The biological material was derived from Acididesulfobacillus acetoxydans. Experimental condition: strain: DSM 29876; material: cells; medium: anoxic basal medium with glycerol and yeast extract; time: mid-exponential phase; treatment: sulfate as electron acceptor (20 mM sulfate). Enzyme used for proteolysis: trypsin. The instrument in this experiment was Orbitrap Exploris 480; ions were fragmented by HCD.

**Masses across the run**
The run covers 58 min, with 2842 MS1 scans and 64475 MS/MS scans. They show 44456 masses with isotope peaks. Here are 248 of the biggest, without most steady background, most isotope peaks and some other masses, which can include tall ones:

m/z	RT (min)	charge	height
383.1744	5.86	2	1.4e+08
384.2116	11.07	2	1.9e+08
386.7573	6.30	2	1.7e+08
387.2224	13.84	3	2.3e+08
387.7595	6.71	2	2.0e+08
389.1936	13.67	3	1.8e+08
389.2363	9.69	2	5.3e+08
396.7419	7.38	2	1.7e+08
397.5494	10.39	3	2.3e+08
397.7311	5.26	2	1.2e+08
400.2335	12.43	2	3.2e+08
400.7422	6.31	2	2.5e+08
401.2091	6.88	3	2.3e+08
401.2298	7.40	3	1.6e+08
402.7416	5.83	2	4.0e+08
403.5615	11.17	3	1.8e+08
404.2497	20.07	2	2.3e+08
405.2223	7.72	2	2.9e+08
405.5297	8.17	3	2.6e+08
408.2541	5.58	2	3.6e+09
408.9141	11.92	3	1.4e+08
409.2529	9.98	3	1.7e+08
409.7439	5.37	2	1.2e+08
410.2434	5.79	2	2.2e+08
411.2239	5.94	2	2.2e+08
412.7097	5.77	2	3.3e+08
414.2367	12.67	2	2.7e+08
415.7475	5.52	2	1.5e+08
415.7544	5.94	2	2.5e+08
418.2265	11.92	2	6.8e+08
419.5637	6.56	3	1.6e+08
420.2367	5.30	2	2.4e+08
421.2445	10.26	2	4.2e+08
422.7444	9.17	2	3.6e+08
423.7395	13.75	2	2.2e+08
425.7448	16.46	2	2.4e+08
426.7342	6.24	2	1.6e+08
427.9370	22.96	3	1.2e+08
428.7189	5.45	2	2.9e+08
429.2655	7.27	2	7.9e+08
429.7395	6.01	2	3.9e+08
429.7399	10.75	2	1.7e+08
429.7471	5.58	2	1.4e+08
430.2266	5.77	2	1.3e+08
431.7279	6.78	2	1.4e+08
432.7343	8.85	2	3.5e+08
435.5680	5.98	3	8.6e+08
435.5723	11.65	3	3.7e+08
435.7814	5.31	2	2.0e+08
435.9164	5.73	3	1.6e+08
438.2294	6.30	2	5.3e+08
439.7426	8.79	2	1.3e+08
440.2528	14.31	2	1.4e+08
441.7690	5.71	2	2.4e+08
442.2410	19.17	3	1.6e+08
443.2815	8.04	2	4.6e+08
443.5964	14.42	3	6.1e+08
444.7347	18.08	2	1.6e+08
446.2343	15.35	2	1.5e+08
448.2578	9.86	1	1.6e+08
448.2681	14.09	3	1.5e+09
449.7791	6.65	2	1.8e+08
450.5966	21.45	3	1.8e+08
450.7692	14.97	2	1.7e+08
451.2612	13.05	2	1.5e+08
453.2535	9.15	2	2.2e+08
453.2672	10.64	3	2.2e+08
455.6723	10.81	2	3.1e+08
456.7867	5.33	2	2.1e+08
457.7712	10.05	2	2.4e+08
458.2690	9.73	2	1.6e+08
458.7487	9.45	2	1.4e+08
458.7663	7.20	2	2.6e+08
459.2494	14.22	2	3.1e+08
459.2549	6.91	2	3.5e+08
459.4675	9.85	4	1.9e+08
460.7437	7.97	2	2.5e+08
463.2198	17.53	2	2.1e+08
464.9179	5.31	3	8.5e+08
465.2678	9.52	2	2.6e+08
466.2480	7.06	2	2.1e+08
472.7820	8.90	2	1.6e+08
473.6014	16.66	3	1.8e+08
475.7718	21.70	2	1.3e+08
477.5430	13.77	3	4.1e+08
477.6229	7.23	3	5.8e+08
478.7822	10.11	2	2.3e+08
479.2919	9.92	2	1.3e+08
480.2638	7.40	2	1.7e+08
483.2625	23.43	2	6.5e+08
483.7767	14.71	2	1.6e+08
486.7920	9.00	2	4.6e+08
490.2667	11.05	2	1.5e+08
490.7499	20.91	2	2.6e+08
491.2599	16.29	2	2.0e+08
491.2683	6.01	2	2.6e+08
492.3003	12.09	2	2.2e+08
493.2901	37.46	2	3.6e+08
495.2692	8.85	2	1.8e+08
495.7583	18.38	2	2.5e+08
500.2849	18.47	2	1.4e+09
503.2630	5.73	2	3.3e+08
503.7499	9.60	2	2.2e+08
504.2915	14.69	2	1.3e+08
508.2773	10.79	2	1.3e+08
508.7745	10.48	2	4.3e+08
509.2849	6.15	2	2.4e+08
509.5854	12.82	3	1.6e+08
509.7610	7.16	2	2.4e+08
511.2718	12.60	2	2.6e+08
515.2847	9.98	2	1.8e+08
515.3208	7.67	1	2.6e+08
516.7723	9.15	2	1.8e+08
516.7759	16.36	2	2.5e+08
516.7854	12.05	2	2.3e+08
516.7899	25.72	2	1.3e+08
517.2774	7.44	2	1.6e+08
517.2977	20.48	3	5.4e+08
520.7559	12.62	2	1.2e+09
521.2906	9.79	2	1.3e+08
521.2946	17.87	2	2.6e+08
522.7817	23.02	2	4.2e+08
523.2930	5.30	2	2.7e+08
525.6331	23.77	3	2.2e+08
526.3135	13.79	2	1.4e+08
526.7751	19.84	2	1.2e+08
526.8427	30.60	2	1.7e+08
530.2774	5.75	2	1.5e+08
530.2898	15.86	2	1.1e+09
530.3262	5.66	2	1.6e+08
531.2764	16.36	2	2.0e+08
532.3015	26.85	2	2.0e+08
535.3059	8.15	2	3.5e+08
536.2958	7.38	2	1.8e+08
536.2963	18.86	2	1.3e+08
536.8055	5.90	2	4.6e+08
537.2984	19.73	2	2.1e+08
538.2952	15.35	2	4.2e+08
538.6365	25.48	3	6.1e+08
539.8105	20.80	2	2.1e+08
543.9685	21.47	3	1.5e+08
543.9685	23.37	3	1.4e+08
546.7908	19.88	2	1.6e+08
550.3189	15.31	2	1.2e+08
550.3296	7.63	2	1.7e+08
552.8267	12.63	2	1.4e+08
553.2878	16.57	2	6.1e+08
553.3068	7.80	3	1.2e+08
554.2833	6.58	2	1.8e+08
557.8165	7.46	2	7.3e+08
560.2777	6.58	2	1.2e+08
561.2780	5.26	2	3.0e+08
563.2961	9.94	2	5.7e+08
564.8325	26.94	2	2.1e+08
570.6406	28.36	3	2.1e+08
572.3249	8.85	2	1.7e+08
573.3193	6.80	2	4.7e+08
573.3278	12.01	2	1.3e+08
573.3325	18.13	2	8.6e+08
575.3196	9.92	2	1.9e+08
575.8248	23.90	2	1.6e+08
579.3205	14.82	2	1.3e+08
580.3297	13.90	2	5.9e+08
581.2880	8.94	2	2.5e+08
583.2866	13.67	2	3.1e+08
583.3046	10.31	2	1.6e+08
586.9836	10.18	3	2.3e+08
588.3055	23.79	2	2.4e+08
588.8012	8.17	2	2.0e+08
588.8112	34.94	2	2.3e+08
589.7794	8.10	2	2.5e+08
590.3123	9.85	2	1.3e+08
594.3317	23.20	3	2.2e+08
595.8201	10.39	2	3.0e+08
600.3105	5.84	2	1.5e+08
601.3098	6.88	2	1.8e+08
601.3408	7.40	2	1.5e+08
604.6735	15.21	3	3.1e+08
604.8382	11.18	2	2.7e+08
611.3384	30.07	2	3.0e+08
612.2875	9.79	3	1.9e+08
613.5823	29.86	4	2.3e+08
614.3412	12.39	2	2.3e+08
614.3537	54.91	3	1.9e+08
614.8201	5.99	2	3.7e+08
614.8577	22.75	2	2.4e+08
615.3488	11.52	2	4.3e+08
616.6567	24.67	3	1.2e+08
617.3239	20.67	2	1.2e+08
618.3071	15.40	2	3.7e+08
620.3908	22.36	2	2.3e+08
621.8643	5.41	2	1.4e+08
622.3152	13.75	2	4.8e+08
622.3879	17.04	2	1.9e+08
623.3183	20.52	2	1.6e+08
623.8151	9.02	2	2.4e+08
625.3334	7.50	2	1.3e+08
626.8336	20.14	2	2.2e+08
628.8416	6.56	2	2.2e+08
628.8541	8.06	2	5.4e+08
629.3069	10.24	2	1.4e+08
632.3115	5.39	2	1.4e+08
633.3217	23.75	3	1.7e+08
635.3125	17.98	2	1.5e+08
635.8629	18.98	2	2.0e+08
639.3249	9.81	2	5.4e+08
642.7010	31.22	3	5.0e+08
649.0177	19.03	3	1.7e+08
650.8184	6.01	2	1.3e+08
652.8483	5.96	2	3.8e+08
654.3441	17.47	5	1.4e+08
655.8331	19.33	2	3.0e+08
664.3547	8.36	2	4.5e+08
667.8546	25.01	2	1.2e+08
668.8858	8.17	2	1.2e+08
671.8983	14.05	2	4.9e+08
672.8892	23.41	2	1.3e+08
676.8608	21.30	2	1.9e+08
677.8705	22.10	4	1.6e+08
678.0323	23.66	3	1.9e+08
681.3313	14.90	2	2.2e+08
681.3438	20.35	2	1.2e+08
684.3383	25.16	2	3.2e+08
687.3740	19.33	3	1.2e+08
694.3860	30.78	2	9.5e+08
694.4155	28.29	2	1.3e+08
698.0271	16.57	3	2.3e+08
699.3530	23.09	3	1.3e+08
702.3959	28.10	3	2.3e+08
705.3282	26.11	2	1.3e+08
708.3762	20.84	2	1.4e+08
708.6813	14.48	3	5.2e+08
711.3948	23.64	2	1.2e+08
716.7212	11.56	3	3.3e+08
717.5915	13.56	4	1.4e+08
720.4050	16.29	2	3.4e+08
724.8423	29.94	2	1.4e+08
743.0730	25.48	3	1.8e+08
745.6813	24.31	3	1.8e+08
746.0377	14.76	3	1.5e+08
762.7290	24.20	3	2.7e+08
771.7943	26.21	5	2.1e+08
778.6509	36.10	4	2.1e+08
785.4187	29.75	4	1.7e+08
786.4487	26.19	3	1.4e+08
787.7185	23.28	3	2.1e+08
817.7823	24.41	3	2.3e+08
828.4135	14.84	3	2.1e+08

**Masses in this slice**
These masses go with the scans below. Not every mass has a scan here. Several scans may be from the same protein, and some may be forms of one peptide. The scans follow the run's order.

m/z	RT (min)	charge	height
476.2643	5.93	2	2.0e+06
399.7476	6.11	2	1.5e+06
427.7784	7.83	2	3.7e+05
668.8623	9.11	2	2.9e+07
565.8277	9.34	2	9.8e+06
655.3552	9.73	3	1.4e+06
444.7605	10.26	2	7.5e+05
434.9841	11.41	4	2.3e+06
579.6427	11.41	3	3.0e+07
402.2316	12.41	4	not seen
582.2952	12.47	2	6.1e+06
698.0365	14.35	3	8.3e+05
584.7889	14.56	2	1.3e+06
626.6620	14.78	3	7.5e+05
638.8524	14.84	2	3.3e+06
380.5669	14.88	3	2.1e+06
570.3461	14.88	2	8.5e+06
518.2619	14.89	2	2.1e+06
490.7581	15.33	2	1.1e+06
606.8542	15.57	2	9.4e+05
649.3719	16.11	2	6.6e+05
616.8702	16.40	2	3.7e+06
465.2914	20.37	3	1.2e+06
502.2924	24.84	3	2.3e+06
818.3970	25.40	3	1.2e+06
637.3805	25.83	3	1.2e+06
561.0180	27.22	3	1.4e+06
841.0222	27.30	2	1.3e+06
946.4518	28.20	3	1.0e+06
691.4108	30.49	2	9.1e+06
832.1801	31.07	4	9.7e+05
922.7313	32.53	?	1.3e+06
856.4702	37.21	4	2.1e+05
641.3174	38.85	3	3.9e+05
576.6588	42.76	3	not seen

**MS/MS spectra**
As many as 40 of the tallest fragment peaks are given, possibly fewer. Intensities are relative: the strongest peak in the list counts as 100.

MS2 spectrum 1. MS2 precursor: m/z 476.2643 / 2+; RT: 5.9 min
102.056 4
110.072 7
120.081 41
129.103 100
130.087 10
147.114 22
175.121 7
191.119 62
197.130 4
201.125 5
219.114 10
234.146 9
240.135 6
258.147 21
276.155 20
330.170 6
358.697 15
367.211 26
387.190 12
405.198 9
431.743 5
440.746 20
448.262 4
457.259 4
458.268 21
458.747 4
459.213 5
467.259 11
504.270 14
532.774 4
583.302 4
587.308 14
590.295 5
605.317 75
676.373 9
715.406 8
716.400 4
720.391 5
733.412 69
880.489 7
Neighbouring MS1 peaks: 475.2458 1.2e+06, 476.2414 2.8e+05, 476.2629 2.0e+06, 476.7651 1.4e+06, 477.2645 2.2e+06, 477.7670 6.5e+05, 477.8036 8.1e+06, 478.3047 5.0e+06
Annotated peaks: 102.056 = immonium E; 120.081 = immonium F; 129.103 = y1-18; 130.087 = y1-17; 147.114 = y1; 191.119 = a2; 201.125 = internal TV; 219.114 = b2; 258.147 = y2-18; 276.155 = y2; 330.170 = b6-17(2+); 358.697 = y6-17(2+); 367.211 = y6(2+); 387.190 = y3-18; 405.198 = y3; 431.743 = y7-18(2+); 440.746 = y7(2+); 448.262 = b4; 459.213 = internal TVEE; 467.259 = parent-18(2+); 504.270 = y4; 587.308 = y5-18; 605.317 = y5; 676.373 = b6; 715.406 = y6-18; 733.412 = y6; 880.489 = y7
Putative peptide: AFKTVEEK
Confidence in the match: confident
From: alanine--glyoxylate transaminase (DEACI_1374, A0A8S0XBC2)

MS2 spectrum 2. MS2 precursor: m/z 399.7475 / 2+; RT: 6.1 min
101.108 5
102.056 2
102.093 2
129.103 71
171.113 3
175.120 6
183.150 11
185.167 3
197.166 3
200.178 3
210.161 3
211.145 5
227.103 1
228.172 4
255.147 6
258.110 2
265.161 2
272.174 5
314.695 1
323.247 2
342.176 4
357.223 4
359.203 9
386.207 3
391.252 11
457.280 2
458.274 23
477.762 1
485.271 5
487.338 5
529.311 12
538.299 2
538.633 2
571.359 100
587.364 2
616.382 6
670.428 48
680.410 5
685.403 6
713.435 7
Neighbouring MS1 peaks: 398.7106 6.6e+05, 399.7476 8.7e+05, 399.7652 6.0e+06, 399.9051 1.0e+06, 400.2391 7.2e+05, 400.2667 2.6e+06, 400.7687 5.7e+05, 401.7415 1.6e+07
Annotated peaks: 101.108 = immonium K; 102.056 = immonium E; 129.103 = y1-18; 171.113 = b2; 265.161 = y4(2+); 314.695 = y5(2+); 529.311 = y4; 685.403 = y6
Putative peptide: IGVPERK
Confidence in the match: probable
From: 1,4-alpha-glucan branching enzyme GlgB (glgB, A0A8S0Y483)
Another precursor seems to contribute: KVLVSPR [z=2] - 175.120 = y1; 228.172 = b2; 272.174 = y2; 359.203 = y3; 458.274 = y4; 571.359 = y5; 670.428 = y6

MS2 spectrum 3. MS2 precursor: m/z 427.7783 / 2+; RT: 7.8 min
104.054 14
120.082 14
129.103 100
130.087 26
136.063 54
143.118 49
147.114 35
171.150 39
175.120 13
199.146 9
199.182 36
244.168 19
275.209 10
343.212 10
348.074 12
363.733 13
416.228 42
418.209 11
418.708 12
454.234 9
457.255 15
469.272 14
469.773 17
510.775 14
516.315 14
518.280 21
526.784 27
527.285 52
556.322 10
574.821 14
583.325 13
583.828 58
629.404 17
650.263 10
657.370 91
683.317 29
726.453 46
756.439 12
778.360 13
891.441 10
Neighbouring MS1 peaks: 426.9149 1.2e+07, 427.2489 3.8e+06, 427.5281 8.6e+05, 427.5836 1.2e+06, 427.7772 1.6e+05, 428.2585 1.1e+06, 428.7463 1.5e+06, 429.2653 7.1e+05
Annotated peaks: 175.120 = y1; 363.733 = y6(2+); 516.315 = y4; 629.404 = y5; 726.453 = y6
Putative peptide: KPLIVER
Confidence in the match: probable
From: alanine--glyoxylate transaminase (DEACI_1374, A0A8S0XBC2)
Another precursor seems to contribute: VVTVNPAR [z=2] - 199.146 = b2; 343.212 = y3; 457.255 = y4; 556.322 = y5; 657.370 = y6; 756.439 = y7

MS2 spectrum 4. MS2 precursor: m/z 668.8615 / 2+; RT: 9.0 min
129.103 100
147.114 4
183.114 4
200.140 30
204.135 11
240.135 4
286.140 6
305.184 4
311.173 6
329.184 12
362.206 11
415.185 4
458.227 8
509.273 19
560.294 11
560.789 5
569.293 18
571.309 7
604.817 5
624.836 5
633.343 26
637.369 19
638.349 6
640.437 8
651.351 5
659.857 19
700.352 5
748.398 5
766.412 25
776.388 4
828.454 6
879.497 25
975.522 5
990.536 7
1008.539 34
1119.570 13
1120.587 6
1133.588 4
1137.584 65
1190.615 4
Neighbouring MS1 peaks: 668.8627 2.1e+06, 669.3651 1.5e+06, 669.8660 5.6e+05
Annotated peaks: 129.103 = y1-18; 147.114 = y1; 183.114 = b2-17; 200.140 = b2; 204.135 = y2; 305.184 = y3; 311.173 = b3-18; 329.184 = b3; 362.206 = y4; 458.227 = b4; 509.273 = y5; 560.294 = y10-18(2+); 560.789 = y10-17(2+); 569.293 = y10(2+); 571.309 = b5; 624.836 = y11-17(2+); 633.343 = y11(2+); 637.369 = y6; 659.857 = parent-18(2+); 700.352 = b6; 748.398 = y7-18; 766.412 = y7; 828.454 = b7; 879.497 = y8; 975.522 = b8; 990.536 = y9-18; 1008.539 = y9; 1119.570 = y10-18; 1133.588 = b10; 1137.584 = y10; 1190.615 = b11
Putative peptide: AKEELEKFGTGK
Confidence in the match: confident
From: Probable nitronate monooxygenase (DEACI_0862, A0A8S0W9N1)

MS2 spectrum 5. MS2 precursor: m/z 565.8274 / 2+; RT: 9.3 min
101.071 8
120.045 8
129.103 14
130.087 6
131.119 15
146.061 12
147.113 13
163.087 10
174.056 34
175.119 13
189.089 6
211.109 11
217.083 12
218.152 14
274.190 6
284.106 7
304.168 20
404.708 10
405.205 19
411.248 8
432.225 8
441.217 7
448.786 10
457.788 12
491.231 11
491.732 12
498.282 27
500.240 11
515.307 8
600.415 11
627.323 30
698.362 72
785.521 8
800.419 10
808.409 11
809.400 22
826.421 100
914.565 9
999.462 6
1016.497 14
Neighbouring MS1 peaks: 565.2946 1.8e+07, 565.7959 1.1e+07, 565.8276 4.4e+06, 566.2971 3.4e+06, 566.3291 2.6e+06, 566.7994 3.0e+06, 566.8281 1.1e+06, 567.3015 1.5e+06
Annotated peaks: 129.103 = y1-18; 130.087 = y1-17; 147.113 = y1; 189.089 = a2; 217.083 = b2; 218.152 = y2; 448.786 = y9-18(2+); 457.788 = y9(2+); 515.307 = y10(2+); 600.415 = y6; 785.521 = y8; 800.419 = b8; 914.565 = y9
Putative peptide: TDEGKVVAIAK
Confidence in the match: confident
From: DNA gyrase subunit A (gyrA, A0A8S0Y1R4)

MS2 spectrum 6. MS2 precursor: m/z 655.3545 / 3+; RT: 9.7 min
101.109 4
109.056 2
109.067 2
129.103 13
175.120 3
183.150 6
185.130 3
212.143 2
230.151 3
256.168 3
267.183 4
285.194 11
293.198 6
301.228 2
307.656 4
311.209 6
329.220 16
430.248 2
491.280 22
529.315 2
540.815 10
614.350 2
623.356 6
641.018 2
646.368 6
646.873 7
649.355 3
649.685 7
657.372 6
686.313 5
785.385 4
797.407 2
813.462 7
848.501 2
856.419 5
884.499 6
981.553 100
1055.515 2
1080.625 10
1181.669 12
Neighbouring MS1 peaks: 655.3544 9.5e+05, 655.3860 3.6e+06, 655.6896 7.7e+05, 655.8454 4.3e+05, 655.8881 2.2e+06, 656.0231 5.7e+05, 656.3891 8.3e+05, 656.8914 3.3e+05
Annotated peaks: 175.120 = y1; 307.656 = b5(2+); 491.280 = y4-17; 649.355 = parent-18(3+); 649.685 = parent-17(3+); 797.407 = b15(2+)
Putative peptide: ARDRDTVVTGQSLGHPVR
Confidence in the match: possible
From: Probable nitronate monooxygenase (DEACI_0862, A0A8S0W9N1), if the peptide is right
Another precursor seems to contribute: KTVPAGVQVSAPR [z=2] - 230.151 = b2; 329.220 = b3; 657.372 = y6; 813.462 = y8; 884.499 = y9; 981.553 = y10; 1181.669 = y12

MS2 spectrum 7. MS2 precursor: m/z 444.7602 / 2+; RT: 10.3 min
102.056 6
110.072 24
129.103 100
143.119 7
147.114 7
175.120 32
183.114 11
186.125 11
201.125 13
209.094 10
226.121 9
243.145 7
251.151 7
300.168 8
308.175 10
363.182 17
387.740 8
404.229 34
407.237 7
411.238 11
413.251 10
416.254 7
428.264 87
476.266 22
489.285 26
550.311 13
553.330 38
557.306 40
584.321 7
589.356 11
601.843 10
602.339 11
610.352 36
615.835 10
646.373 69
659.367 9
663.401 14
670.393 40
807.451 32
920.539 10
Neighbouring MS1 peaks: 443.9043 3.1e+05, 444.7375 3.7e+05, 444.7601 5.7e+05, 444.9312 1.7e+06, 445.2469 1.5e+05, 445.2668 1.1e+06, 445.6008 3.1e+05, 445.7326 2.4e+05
Annotated peaks: 175.120 = y1; 226.121 = b3-17; 243.145 = b3; 300.168 = b4; 363.182 = y3; 387.740 = y7(2+); 413.251 = b5; 416.254 = y8(2+); 476.266 = y4; 589.356 = y5; 646.373 = y6
Putative peptide: GGKGLIGMR
Confidence in the match: confident
From: DNA gyrase subunit A (gyrA, A0A8S0Y1R4)
Another precursor seems to contribute: INKGLHIEPGVR [z=3] - 428.264 = y4; 557.306 = y5; 663.401 = b6; 670.393 = y6; 807.451 = y7; 920.539 = y8

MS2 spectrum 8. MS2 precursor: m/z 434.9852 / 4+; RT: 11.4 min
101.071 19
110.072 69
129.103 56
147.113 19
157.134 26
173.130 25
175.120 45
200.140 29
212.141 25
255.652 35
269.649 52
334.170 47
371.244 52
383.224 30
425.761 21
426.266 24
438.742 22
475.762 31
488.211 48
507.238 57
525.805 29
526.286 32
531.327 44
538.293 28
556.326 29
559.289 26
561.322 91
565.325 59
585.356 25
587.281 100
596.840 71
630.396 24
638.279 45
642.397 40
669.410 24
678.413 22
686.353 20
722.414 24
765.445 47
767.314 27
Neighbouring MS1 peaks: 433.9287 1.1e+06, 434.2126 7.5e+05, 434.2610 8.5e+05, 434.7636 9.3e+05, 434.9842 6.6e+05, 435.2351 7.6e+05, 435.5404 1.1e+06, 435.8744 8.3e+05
Annotated peaks: 101.071 = immonium Q; 110.072 = immonium H; 175.120 = y1; 371.244 = y3; 383.224 = y7(2+); 438.742 = y8-17(2+); 475.762 = y9(2+); 488.211 = b4; 526.286 = y10(2+); 559.289 = a5; 565.325 = y5; 587.281 = b5; 678.413 = y6; 686.353 = b6; 765.445 = y7
Putative peptide: DRDTVVTGQSLGHPVR
Confidence in the match: confident
From: Probable nitronate monooxygenase (DEACI_0862, A0A8S0W9N1)

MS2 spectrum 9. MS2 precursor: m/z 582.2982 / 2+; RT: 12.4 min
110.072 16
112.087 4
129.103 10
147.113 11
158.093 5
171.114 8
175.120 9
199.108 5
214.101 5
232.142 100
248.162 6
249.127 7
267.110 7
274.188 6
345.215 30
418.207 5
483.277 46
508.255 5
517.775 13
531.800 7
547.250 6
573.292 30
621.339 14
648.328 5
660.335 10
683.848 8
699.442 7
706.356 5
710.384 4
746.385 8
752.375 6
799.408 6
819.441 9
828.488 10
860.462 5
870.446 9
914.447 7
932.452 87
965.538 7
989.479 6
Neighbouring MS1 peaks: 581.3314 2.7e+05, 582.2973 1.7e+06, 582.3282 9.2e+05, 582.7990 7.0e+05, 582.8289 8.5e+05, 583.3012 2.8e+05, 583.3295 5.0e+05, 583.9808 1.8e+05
Annotated peaks: 112.087 = immonium R-17; 158.093 = y1-17; 175.120 = y1; 232.142 = y2; 249.127 = a2; 418.207 = y4; 517.775 = y9(2+); 547.250 = y5; 573.292 = parent-18(2+); 660.335 = y6; 746.385 = b6; 799.408 = b7-18; 870.446 = y8-17; 914.447 = b8-18; 932.452 = b8; 989.479 = b9
Putative peptide: EFARLEADGR
Confidence in the match: confident
From: Probable nitronate monooxygenase (DEACI_0862, A0A8S0W9N1)
Another precursor seems to contribute: TPHEALGIPTK [z=2] - 147.113 = y1; 199.108 = b2; 248.162 = y2; 345.215 = y3; 699.442 = y7; 706.356 = b7; 819.441 = b8; 828.488 = y8

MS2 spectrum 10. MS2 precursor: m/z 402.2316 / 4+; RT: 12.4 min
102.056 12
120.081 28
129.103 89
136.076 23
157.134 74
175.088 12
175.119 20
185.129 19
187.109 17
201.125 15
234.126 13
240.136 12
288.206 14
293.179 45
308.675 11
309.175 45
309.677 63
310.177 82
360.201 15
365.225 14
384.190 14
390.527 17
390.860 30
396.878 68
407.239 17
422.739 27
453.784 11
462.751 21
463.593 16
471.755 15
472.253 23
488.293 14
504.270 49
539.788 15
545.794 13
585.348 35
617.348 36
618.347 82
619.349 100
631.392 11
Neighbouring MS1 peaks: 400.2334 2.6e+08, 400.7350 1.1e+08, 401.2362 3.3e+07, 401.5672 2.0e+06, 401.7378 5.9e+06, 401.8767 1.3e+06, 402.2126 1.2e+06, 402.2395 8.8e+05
Annotated peaks: 102.056 = immonium E; 120.081 = immonium F; 175.119 = y1; 288.206 = y2; 453.784 = y8(2+); 631.392 = y6
Putative peptide: AKEELEKFGTGKLR
Confidence in the match: probable
From: Probable nitronate monooxygenase (DEACI_0862, A0A8S0W9N1)

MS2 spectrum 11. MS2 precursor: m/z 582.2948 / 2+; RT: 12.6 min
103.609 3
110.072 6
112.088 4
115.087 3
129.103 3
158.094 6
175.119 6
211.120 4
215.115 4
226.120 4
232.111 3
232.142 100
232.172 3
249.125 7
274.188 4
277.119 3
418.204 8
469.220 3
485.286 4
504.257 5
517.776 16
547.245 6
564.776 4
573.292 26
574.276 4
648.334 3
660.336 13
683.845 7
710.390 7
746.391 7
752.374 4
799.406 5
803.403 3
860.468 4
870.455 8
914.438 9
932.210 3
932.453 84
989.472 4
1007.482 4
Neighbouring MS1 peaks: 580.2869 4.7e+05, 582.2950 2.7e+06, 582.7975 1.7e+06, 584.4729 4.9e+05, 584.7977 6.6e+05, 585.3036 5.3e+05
The same precursor as scan 9 and at about the same time. Shared peaks include scan 9's b8, b9, y1, y2, y4, y5, y6 and y9(2+).
Annotated peaks: 112.088 = immonium R-17; 158.094 = y1-17; 175.119 = y1; 215.115 = y2-17; 232.142 = y2; 249.125 = a2; 277.119 = b2; 418.204 = y4; 504.257 = b4; 517.776 = y9(2+); 547.245 = y5; 573.292 = parent-18(2+); 660.336 = y6; 746.391 = b6; 799.406 = b7-18; 870.455 = y8-17; 914.438 = b8-18; 932.453 = b8; 989.472 = b9
Putative peptide: EFARLEADGR
Confidence in the match: confident
From: Probable nitronate monooxygenase (DEACI_0862, A0A8S0W9N1)

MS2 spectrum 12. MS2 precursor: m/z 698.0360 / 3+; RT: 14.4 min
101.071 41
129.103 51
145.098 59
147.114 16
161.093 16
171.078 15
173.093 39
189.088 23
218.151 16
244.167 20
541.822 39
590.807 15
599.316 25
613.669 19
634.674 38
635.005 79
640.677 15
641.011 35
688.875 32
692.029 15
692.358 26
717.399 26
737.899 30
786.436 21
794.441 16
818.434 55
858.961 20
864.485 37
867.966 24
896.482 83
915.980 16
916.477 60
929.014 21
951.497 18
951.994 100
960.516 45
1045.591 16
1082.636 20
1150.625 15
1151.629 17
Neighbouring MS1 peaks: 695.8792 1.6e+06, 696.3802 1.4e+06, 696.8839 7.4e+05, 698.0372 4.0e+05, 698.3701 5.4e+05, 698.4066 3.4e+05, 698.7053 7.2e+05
Annotated peaks: 101.071 = immonium Q; 129.103 = y1-18; 145.098 = a2; 147.114 = y1; 173.093 = b2; 218.151 = y2; 640.677 = y18(3+); 692.029 = parent-18(3+); 692.358 = parent-17(3+); 717.399 = y13(2+); 786.436 = y15-64(2+); 818.434 = y15(2+); 858.961 = y16-18(2+); 864.485 = y17-64(2+); 867.966 = y16(2+); 896.482 = y17(2+); 951.497 = y18-18(2+); 951.994 = y18-17(2+); 960.516 = y18(2+)
Putative peptide: TAQGVMAM[+15.9949]RTDEGKVVAIAK
Confidence in the match: likely
Other possibilities: TAQGVM[+15.9949]AMRTDEGKVVAIAK [unlikely]
The doubt is over which residue is modified.
From: DNA gyrase subunit A (gyrA, A0A8S0Y1R4)

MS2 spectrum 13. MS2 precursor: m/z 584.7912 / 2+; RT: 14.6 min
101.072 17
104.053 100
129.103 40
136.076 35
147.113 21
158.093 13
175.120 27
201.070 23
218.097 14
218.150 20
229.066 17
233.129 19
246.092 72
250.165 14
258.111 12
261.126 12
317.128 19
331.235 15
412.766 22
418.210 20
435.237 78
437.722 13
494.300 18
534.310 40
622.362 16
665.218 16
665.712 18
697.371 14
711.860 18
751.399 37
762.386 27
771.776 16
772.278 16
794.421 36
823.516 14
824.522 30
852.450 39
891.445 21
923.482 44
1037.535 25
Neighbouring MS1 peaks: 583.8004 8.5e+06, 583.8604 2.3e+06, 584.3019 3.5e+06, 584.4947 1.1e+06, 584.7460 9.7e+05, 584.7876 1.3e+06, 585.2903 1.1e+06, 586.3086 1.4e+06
Annotated peaks: 101.072 = immonium Q; 104.053 = immonium M; 129.103 = y1-18; 136.076 = immonium Y; 147.113 = y1; 218.097 = a2; 218.150 = y2; 229.066 = b2-17; 246.092 = b2; 258.111 = internal EQ; 317.128 = b3; 331.235 = y3; 418.210 = y7-17(2+); 494.300 = y4; 622.362 = y5; 751.399 = y6; 852.450 = y7; 923.482 = y8; 1037.535 = y9
Putative peptide: MNATEQYLAK
Confidence in the match: confident
From: alanine--glyoxylate transaminase (DEACI_1374, A0A8S0XBC2)

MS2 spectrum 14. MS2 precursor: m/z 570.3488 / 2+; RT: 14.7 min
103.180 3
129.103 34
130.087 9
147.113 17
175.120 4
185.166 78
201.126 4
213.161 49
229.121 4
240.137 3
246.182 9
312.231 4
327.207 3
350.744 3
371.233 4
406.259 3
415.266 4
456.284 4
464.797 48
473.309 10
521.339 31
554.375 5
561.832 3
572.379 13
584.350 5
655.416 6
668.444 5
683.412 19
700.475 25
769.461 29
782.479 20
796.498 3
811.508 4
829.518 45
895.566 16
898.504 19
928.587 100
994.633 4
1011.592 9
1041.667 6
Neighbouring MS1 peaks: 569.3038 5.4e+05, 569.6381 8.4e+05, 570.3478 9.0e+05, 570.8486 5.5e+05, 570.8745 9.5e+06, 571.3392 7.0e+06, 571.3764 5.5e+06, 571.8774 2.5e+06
Annotated peaks: 175.120 = y1; 371.233 = b3; 561.832 = parent-17(2+); 584.350 = y5-17; 769.461 = y7; 898.504 = y8; 1011.592 = y9
Putative peptide: KIEPAAEIIR
Confidence in the match: probable
From: Probable nitronate monooxygenase (DEACI_0862, A0A8S0W9N1)
Another precursor seems to contribute: VIVEKVNIVK [z=2] - 147.113 = y1; 213.161 = b2; 246.182 = y2; 312.231 = b3; 473.309 = y4; 572.379 = y5; 700.475 = y6; 782.479 = b7; 829.518 = y7; 895.566 = b8; 928.587 = y8; 994.633 = b9; 1041.667 = y9

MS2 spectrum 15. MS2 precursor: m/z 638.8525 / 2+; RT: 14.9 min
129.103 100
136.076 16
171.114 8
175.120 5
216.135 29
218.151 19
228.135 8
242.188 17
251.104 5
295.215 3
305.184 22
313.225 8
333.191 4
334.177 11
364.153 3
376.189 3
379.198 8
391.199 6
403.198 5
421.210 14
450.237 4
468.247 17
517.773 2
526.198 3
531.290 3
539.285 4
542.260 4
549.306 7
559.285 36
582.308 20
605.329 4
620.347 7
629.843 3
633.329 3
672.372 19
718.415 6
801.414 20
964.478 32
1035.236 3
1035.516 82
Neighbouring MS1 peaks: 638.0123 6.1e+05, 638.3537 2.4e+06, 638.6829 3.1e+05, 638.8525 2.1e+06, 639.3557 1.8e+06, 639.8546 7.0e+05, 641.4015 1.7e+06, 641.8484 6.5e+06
Annotated peaks: 136.076 = immonium Y; 175.120 = y1; 242.188 = b2; 295.215 = b3-18; 313.225 = b3; 333.191 = y3; 364.153 = internal AYE; 542.260 = y5-17; 559.285 = y5; 582.308 = y10(2+); 605.329 = b5; 629.843 = parent-18(2+); 672.372 = y6; 718.415 = b6; 801.414 = y7; 964.478 = y8; 1035.516 = y9
Putative peptide: LKAYEIPEASR
Confidence in the match: confident
From: DNA gyrase subunit A (gyrA, A0A8S0Y1R4)

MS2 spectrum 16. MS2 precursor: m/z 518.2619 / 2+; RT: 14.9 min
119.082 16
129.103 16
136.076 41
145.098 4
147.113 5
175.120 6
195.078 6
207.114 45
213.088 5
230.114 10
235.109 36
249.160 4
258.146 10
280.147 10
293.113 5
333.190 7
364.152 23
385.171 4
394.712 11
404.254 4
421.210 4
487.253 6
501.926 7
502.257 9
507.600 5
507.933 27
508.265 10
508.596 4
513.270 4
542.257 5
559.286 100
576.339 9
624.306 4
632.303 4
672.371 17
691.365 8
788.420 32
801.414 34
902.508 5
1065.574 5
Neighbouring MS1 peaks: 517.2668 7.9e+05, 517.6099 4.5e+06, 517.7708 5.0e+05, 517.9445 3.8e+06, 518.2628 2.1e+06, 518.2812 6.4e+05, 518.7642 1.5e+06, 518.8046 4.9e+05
Against scan 15, this peptide measures about 241.18 Da lighter. Shared peaks include that scan's y1, y3, y5, y6 and y7. Shifted by that mass: scan 15's b5 to 364.152 (b3 here).
Annotated peaks: 136.076 = immonium Y; 175.120 = y1; 207.114 = a2; 235.109 = b2; 280.147 = y5(2+); 293.113 = internal YE; 333.190 = y3; 364.152 = b3; 385.171 = internal PEAS; 542.257 = y5-17; 559.286 = y5; 672.371 = y6; 801.414 = y7
Putative peptide: AYEIPEASR
Confidence in the match: confident
From: DNA gyrase subunit A (gyrA, A0A8S0Y1R4)
Another precursor seems to contribute: TQSGIYLPDTAKEK [z=3] - 147.113 = y1; 230.114 = b2; 404.254 = y3; 487.253 = b5; 576.339 = y5; 691.365 = y6; 788.420 = y7

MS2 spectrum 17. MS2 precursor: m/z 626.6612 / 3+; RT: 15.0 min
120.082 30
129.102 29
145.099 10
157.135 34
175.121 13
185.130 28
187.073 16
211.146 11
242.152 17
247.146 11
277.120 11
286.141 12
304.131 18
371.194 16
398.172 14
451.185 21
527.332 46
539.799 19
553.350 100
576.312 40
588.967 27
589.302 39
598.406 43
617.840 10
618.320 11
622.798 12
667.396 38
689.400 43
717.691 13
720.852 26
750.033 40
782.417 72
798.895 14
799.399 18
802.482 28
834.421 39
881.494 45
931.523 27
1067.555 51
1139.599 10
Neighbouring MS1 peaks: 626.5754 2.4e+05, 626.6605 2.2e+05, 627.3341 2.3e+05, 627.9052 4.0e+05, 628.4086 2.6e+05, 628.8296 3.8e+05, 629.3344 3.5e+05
Annotated peaks: 175.121 = y1; 211.146 = b2; 576.312 = y5; 588.967 = y16(3+); 589.302 = y16(3+) 13C; 720.852 = y12(2+); 798.895 = y14(2+); 799.399 = y14(2+) 13C; 834.421 = y15(2+)
Putative peptide: LPAGVVSYEEKEKDASR
Confidence in the match: probable
From: MttA/Hcf106 family (DEACI_2413, A0A8S0Y377)
Another precursor seems to contribute: LAGEVDNPPLAR [z=2] - 185.130 = b2; 242.152 = b3; 371.194 = b4; 553.350 = y5; 667.396 = y6; 782.417 = y7; 881.494 = y8; 1067.555 = y10

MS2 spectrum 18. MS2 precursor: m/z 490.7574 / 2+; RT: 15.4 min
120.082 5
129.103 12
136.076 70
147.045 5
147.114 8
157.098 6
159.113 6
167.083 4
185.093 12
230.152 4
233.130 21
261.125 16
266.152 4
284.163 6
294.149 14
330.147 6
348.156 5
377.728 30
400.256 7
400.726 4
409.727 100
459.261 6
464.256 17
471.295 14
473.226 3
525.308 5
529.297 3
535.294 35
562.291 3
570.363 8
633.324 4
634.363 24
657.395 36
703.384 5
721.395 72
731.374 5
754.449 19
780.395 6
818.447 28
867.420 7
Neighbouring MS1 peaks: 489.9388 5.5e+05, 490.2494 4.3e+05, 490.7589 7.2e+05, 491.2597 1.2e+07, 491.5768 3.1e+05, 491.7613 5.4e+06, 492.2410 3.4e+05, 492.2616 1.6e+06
Annotated peaks: 120.082 = immonium F; 129.103 = y1-18; 147.114 = y1; 562.291 = y5; 633.324 = y6; 780.395 = y7; 867.420 = y8
Putative peptide: ISFADSNVK
Confidence in the match: probable
From: DNA gyrase subunit A (gyrA, A0A8S0Y1R4)
Another precursor seems to contribute: YPSVAGIM[+15.9949]K [z=2] - 261.125 = b2; 294.149 = y2; 348.156 = b3; 464.256 = y4; 535.294 = y5; 634.363 = y6; 721.395 = y7; 818.447 = y8

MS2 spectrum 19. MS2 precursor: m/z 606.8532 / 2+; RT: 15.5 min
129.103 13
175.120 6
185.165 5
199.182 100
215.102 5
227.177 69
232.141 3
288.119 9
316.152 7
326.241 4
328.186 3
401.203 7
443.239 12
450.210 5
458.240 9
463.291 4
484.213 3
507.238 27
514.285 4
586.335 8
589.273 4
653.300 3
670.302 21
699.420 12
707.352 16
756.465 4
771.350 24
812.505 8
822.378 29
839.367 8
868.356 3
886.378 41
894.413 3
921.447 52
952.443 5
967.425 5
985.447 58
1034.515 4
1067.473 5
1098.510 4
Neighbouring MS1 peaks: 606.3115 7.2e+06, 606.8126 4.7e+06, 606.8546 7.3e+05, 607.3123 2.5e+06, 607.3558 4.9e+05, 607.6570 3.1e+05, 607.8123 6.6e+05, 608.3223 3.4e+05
Annotated peaks: 175.120 = y1; 232.141 = y2; 288.119 = b3; 401.203 = b4; 458.240 = y4; 463.291 = y8(2+); 514.285 = b5; 586.335 = y5; 699.420 = y6; 812.505 = y7
Putative peptide: SAELLLKPEGR
Confidence in the match: probable
From: Diaminopimelate decarboxylase (lysA, A0A8S0XAF5)
Another precursor seems to contribute: IIVDTYGGM[+15.9949]AR [z=2] - 227.177 = b2; 507.238 = y5; 670.302 = y6; 771.350 = y7; 886.378 = y8; 985.447 = y9

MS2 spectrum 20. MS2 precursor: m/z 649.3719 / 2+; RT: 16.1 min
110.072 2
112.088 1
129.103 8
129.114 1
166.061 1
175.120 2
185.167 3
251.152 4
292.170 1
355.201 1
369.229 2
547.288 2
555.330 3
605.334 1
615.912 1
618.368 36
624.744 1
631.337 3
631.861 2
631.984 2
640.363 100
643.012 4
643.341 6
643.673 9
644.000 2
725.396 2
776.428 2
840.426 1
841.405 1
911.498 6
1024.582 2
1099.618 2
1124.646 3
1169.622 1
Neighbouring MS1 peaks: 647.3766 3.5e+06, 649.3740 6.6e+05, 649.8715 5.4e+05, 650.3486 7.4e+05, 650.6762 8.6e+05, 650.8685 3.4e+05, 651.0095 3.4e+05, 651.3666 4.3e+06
Annotated peaks: -
Putative peptide: none found

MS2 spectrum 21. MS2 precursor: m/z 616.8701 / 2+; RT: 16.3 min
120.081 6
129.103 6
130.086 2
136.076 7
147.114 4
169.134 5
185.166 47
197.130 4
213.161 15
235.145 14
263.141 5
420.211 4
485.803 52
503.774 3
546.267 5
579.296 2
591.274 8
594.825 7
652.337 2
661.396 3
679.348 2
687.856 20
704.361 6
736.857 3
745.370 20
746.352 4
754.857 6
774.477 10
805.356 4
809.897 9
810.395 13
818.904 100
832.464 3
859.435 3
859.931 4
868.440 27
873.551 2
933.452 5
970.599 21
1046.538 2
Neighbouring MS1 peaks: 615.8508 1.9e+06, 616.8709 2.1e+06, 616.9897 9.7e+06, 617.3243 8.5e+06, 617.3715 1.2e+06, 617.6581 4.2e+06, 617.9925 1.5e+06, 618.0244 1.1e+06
Annotated peaks: 129.103 = y1-18; 130.086 = y1-17; 136.076 = immonium Y; 147.114 = y1; 235.145 = a2; 263.141 = b2; 485.803 = y9(2+); 661.396 = y6; 774.477 = y7; 873.551 = y8; 970.599 = y9
Putative peptide: YVPVLKEVGTK
Confidence in the match: confident
From: Probable nitronate monooxygenase (DEACI_0862, A0A8S0W9N1)

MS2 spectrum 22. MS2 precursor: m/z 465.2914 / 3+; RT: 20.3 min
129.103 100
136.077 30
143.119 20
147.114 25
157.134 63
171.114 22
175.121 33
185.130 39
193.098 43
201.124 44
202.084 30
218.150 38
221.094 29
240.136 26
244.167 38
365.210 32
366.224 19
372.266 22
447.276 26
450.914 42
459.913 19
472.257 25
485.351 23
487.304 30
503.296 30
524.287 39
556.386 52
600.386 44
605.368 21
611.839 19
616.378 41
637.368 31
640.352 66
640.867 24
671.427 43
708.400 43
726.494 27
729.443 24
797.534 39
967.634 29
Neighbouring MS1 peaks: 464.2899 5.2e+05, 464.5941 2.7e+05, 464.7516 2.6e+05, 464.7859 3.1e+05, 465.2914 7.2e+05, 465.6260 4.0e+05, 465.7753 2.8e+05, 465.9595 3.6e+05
Annotated peaks: 129.103 = y1-18; 147.114 = y1; 157.134 = a2; 185.130 = b2; 244.167 = y2; 372.266 = y3; 485.351 = y4; 556.386 = y5; 605.368 = y12(2+); 726.494 = y7; 797.534 = y8; 967.634 = y10
Putative peptide: LANQGLAGLALKPK
Confidence in the match: confident
From: PucR C-terminal helix-turn-helix domain protein (DEACI_1609, A0A8S0XB98)

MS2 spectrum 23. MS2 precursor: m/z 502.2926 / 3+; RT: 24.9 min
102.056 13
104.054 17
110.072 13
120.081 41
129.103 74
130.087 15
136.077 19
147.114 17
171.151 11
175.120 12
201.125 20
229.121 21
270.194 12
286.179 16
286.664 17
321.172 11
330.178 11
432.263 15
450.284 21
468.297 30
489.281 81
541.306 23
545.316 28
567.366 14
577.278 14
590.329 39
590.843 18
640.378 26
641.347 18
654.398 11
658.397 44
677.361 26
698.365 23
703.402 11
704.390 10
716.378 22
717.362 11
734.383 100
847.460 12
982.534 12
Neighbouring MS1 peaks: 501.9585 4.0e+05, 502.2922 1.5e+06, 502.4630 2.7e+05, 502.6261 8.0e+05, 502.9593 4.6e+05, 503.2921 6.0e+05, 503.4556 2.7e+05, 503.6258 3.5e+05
Annotated peaks: 104.054 = immonium M; 175.120 = y1; 201.125 = internal SI; 286.179 = internal TLA; 286.664 = y6-18(2+); 330.178 = y7-18(2+); 432.263 = y4; 489.281 = y5; 545.316 = b5; 590.329 = y6; 640.378 = b6-18; 658.397 = b6; 677.361 = y7; 716.378 = y8-18; 717.362 = y8-17; 734.383 = y8; 847.460 = y9
Putative peptide: MKTLAILGSTGSIGR
Confidence in the match: confident
From: 1-deoxy-D-xylulose 5-phosphate reductoisomerase (dxr, A0A8S0XZQ8)
Another precursor seems to contribute: RLPTVSFEDKLAK [z=3] - 147.114 = y1; 270.194 = b2; 468.297 = b4; 567.366 = b5; 654.398 = b6; 703.402 = y6

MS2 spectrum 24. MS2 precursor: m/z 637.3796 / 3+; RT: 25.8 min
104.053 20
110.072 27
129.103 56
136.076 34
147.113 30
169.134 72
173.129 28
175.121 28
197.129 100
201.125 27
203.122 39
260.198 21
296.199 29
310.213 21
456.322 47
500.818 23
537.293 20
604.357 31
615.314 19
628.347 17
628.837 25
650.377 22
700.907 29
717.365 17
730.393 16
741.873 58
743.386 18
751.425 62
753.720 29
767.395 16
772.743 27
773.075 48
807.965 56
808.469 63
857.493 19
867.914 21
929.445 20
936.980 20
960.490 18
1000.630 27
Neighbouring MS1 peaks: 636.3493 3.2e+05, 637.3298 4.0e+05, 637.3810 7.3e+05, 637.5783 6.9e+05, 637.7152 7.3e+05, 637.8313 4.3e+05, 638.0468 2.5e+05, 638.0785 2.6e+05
Annotated peaks: 129.103 = y1-18; 136.076 = immonium Y; 147.113 = y1; 169.134 = a2; 197.129 = b2; 260.198 = y2; 296.199 = b3; 310.213 = internal PVI; 456.322 = y4; 500.818 = y9(2+); 604.357 = y18(3+); 650.377 = y13(2+); 700.907 = y14(2+); 751.425 = y15(2+); 807.965 = y16(2+); 808.469 = y16(2+) 13C; 857.493 = y17(2+); 1000.630 = y9
Putative peptide: VPVITTGAGNPGKYVPVLK
Confidence in the match: confident
From: Probable nitronate monooxygenase (DEACI_0862, A0A8S0W9N1)

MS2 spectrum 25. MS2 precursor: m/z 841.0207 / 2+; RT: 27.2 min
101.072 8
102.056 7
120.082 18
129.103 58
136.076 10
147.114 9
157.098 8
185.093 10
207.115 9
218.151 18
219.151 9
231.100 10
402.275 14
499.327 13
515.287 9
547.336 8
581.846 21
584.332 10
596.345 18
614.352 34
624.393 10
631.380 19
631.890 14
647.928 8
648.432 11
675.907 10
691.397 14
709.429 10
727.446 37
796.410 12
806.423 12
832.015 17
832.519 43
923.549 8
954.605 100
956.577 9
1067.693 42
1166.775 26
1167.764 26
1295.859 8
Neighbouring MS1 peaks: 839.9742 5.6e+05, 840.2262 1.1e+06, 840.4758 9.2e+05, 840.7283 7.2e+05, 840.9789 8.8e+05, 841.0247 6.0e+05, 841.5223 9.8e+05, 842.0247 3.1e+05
Annotated peaks: 102.056 = a1; 129.103 = y1-18; 147.114 = y1; 157.098 = internal VG; 218.151 = y2; 402.275 = y4; 515.287 = b5; 547.336 = b11(2+); 581.846 = b12-18(2+); 596.345 = b6-18; 614.352 = b6; 631.380 = b13-18(2+); 647.928 = y13(2+); 648.432 = y13(2+) 13C; 675.907 = b14(2+); 709.429 = b7-18; 727.446 = b7; 832.015 = parent-18(2+); 832.519 = parent-17(2+); 923.549 = b9; 954.605 = y10; 1067.693 = y11; 1166.775 = y12
Putative peptide: EVGTKVIPVVASVALAK
Confidence in the match: confident
From: Probable nitronate monooxygenase (DEACI_0862, A0A8S0W9N1)

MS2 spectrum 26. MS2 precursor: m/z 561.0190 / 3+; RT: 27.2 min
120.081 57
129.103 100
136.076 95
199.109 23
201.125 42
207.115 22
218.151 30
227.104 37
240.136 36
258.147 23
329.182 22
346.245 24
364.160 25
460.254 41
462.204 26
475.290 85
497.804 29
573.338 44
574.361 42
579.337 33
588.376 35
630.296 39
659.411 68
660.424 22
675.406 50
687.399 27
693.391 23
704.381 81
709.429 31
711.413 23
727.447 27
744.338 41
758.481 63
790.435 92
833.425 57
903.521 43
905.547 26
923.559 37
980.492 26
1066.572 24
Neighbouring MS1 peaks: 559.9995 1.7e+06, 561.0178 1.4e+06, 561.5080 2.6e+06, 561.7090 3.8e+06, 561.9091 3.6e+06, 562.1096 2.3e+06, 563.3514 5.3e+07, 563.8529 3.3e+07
Same neutral mass as scan 25, at another charge and at about the same time. Recurring here: scan 25's b7, b9 and y2.
Annotated peaks: 129.103 = y1-18; 201.125 = a2; 218.151 = y2; 258.147 = b5(2+); 329.182 = internal ASVA; 588.376 = y6; 659.411 = y7; 709.429 = b7-18; 727.447 = b7; 758.481 = y8; 905.547 = b9-18; 923.559 = b9
Putative peptide: EVGTKVIPVVASVALAK
Confidence in the match: probable
From: Probable nitronate monooxygenase (DEACI_0862, A0A8S0W9N1)
Another precursor seems to contribute: AAFEMIGEVR [z=2] - 460.254 = y4; 573.338 = y5; 704.381 = y6; 833.425 = y7; 980.492 = y8

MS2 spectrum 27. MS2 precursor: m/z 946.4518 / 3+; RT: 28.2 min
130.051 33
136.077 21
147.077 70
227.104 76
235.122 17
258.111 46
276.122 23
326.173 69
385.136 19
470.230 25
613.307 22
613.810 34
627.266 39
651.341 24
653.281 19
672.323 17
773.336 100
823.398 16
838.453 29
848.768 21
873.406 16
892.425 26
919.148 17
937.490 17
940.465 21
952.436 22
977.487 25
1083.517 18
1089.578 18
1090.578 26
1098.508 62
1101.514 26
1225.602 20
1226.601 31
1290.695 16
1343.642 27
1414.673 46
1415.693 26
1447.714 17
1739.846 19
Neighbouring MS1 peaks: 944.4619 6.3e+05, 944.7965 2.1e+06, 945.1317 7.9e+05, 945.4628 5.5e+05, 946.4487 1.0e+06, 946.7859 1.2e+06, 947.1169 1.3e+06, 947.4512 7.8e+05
Annotated peaks: 130.051 = y1-17; 147.077 = y1; 258.111 = y2-18; 276.122 = y2; 326.173 = internal PEV; 385.136 = internal PDDG; 627.266 = internal PDDGLE; 651.341 = internal PEVPEV; 653.281 = internal PEVPDD; 672.323 = b12(2+); 773.336 = y7; 1098.508 = y10; 1101.514 = b10; 1343.642 = b12; 1414.673 = b13; 1739.846 = b16
Putative peptide: VVNKEEDGETLEAPEVPEVPDDGLEQ
Confidence in the match: probable
From: DNA gyrase subunit A (gyrA, A0A8S0Y1R4)

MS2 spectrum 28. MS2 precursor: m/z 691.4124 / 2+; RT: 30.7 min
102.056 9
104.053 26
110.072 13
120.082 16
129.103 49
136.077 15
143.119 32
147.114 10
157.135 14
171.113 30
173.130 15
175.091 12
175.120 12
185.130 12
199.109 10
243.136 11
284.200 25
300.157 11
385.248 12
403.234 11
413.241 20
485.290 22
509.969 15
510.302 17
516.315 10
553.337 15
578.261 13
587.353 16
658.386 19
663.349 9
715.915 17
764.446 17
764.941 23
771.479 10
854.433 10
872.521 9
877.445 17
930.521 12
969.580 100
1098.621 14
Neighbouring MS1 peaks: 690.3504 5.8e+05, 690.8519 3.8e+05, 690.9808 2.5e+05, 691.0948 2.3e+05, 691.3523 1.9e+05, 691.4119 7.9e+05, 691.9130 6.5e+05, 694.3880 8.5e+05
Annotated peaks: 102.056 = immonium E; 129.103 = y1-18; 143.119 = a2; 147.114 = y1; 157.135 = internal LA-28; 171.113 = b2; 185.130 = internal LA; 199.109 = internal PT; 243.136 = internal LE; 284.200 = b3; 300.157 = internal GLE; 385.248 = a4; 403.234 = y4; 413.241 = b4; 485.290 = y10(2+); 510.302 = b5; 516.315 = y5; 587.353 = y6; 658.386 = y7; 771.479 = y8; 872.521 = y9; 969.580 = y10; 1098.621 = y11
Putative peptide: IGLEPTLAALQAGK
Confidence in the match: confident
From: 1-deoxy-D-xylulose 5-phosphate reductoisomerase (dxr, A0A8S0XZQ8)

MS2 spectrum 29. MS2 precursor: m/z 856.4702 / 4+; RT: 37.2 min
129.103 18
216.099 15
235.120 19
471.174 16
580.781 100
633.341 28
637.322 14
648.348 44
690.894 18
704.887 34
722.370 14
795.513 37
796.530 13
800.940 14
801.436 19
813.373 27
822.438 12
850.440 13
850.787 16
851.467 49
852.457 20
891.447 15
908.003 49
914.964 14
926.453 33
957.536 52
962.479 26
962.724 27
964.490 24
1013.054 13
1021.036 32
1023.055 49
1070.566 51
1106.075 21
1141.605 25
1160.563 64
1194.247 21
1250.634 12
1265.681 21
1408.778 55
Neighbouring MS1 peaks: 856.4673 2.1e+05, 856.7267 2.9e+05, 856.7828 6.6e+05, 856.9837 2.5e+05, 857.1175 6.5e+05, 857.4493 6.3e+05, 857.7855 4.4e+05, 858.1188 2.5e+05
Annotated peaks: 129.103 = y1-18; 471.174 = internal PEDE; 633.341 = b12(2+); 795.513 = b8; 800.940 = y15(2+); 801.436 = y22(3+); 851.467 = y16(2+); 908.003 = y17(2+); 957.536 = y18(2+); 1023.055 = y19(2+); 1265.681 = b12
Putative peptide: LAGVKVVQPEDELMVITNDGLITRQEVAGISK
Confidence in the match: probable
From: DNA gyrase subunit A (gyrA, A0A8S0Y1R4)

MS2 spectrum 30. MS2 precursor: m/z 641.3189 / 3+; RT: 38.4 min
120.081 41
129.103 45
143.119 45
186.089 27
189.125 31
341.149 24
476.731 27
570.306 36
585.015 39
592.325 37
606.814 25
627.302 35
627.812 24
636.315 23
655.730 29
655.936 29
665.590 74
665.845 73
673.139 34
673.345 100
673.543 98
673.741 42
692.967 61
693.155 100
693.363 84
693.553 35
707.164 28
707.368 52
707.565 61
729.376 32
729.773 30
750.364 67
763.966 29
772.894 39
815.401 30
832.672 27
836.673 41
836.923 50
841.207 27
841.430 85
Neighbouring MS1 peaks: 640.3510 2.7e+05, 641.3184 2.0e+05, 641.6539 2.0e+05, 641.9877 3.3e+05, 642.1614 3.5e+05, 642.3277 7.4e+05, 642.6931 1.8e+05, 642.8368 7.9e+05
Annotated peaks: 120.081 = immonium F; 189.125 = y2; 476.731 = b8(2+); 627.302 = b11-18(2+); 636.315 = b11(2+); 750.364 = b13(2+); 815.401 = b7
Putative peptide: RAETLEDHFATLDFSGL
Confidence in the match: probable
From: Diaminopimelate decarboxylase (lysA, A0A8S0XAF5)

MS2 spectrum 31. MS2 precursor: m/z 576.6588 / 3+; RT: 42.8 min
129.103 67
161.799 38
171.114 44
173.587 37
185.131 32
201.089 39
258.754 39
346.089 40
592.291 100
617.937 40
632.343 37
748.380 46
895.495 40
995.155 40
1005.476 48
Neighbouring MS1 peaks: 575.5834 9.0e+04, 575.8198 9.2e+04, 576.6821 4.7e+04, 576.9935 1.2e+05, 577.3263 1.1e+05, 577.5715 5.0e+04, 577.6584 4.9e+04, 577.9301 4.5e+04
Annotated peaks: 171.114 = b2; 592.291 = y5; 748.380 = y7; 1005.476 = y10
Putative peptide: GLLAALALGAEGVQMGTR
Confidence in the match: possible
From: Probable nitronate monooxygenase (DEACI_0862, A0A8S0W9N1), if the peptide is right

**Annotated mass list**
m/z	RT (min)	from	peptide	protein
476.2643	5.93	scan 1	AFKTVEEK	alanine--glyoxylate transaminase (A0A8S0XBC2)
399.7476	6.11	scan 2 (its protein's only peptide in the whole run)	IGVPERK	glgB (rests on one peptide)
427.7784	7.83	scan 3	KPLIVER	alanine--glyoxylate transaminase (A0A8S0XBC2)
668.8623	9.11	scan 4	AKEELEKFGTGK	Probable nitronate monooxygenase (A0A8S0W9N1)
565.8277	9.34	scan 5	TDEGKVVAIAK	gyrA
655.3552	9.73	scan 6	ARDRDTVVTGQSLGHPVR (uncertain)	Probable nitronate monooxygenase (A0A8S0W9N1), if the peptide is right
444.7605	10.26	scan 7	GGKGLIGMR	gyrA
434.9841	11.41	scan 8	DRDTVVTGQSLGHPVR	Probable nitronate monooxygenase (A0A8S0W9N1)
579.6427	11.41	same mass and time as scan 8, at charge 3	DRDTVVTGQSLGHPVR	Probable nitronate monooxygenase (A0A8S0W9N1)
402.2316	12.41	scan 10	AKEELEKFGTGKLR	Probable nitronate monooxygenase (A0A8S0W9N1)
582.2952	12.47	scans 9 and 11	EFARLEADGR	Probable nitronate monooxygenase (A0A8S0W9N1)
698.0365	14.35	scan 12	TAQGVMAM[+15.9949]RTDEGKVVAIAK (site uncertain)	gyrA
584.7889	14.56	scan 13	MNATEQYLAK	alanine--glyoxylate transaminase (A0A8S0XBC2)
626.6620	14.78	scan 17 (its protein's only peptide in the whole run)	LPAGVVSYEEKEKDASR	MttA/Hcf106 family (A0A8S0Y377) (rests on one peptide)
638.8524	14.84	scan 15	LKAYEIPEASR	gyrA
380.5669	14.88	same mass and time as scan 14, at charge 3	KIEPAAEIIR	Probable nitronate monooxygenase (A0A8S0W9N1)
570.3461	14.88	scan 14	KIEPAAEIIR	Probable nitronate monooxygenase (A0A8S0W9N1)
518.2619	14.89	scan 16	AYEIPEASR	gyrA
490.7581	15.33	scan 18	ISFADSNVK	gyrA
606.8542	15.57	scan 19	SAELLLKPEGR	lysA
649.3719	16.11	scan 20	unassigned	-
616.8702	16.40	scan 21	YVPVLKEVGTK	Probable nitronate monooxygenase (A0A8S0W9N1)
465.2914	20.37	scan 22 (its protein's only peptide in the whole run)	LANQGLAGLALKPK	PucR C-terminal helix-turn-helix domain protein (A0A8S0XB98) (rests on one peptide)
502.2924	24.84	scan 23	MKTLAILGSTGSIGR	dxr
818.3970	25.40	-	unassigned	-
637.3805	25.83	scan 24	VPVITTGAGNPGKYVPVLK	Probable nitronate monooxygenase (A0A8S0W9N1)
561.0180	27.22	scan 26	EVGTKVIPVVASVALAK	Probable nitronate monooxygenase (A0A8S0W9N1)
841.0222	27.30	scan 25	EVGTKVIPVVASVALAK	Probable nitronate monooxygenase (A0A8S0W9N1)
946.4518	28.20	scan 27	VVNKEEDGETLEAPEVPEVPDDGLEQ	gyrA
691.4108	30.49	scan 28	IGLEPTLAALQAGK	dxr
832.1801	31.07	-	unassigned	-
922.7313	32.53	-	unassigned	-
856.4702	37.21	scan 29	LAGVKVVQPEDELMVITNDGLITRQEVAGISK	gyrA
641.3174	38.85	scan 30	RAETLEDHFATLDFSGL	lysA
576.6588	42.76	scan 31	GLLAALALGAEGVQMGTR (uncertain)	Probable nitronate monooxygenase (A0A8S0W9N1), if the peptide is right

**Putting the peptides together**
- Scans 1, 3 and 13: 3 peptides of alanine--glyoxylate transaminase (DEACI_1374, A0A8S0XBC2). These scans cover residues 1-10, 26-32 and 426-433 of its 437 residues.
- Scans 4, 8, 9, 10, 11, 14, 21, 24, 25 and 26: 8 peptides of Probable nitronate monooxygenase (DEACI_0862, A0A8S0W9N1). These scans cover residues 98-133, 224-239, 248-271 and 295-304 of its 323 residues. Scans 6 and 31 may belong here too.
- Scans 5, 7, 12, 15, 16, 18, 27 and 29: 8 peptides of DNA gyrase subunit A (gyrA, A0A8S0Y1R4). These scans cover residues 489-497, 570-580, 735-743, 751-782 and 786-831 of its 831 residues.
- Scans 19 and 30: 2 peptides of Diaminopimelate decarboxylase (lysA, A0A8S0XAF5). These scans cover residues 385-395 and 401-417 of its 417 residues.
- Scans 23 and 28: 2 peptides of 1-deoxy-D-xylulose 5-phosphate reductoisomerase (dxr, A0A8S0XZQ8). These scans cover residues 1-15 and 103-116 of its 382 residues.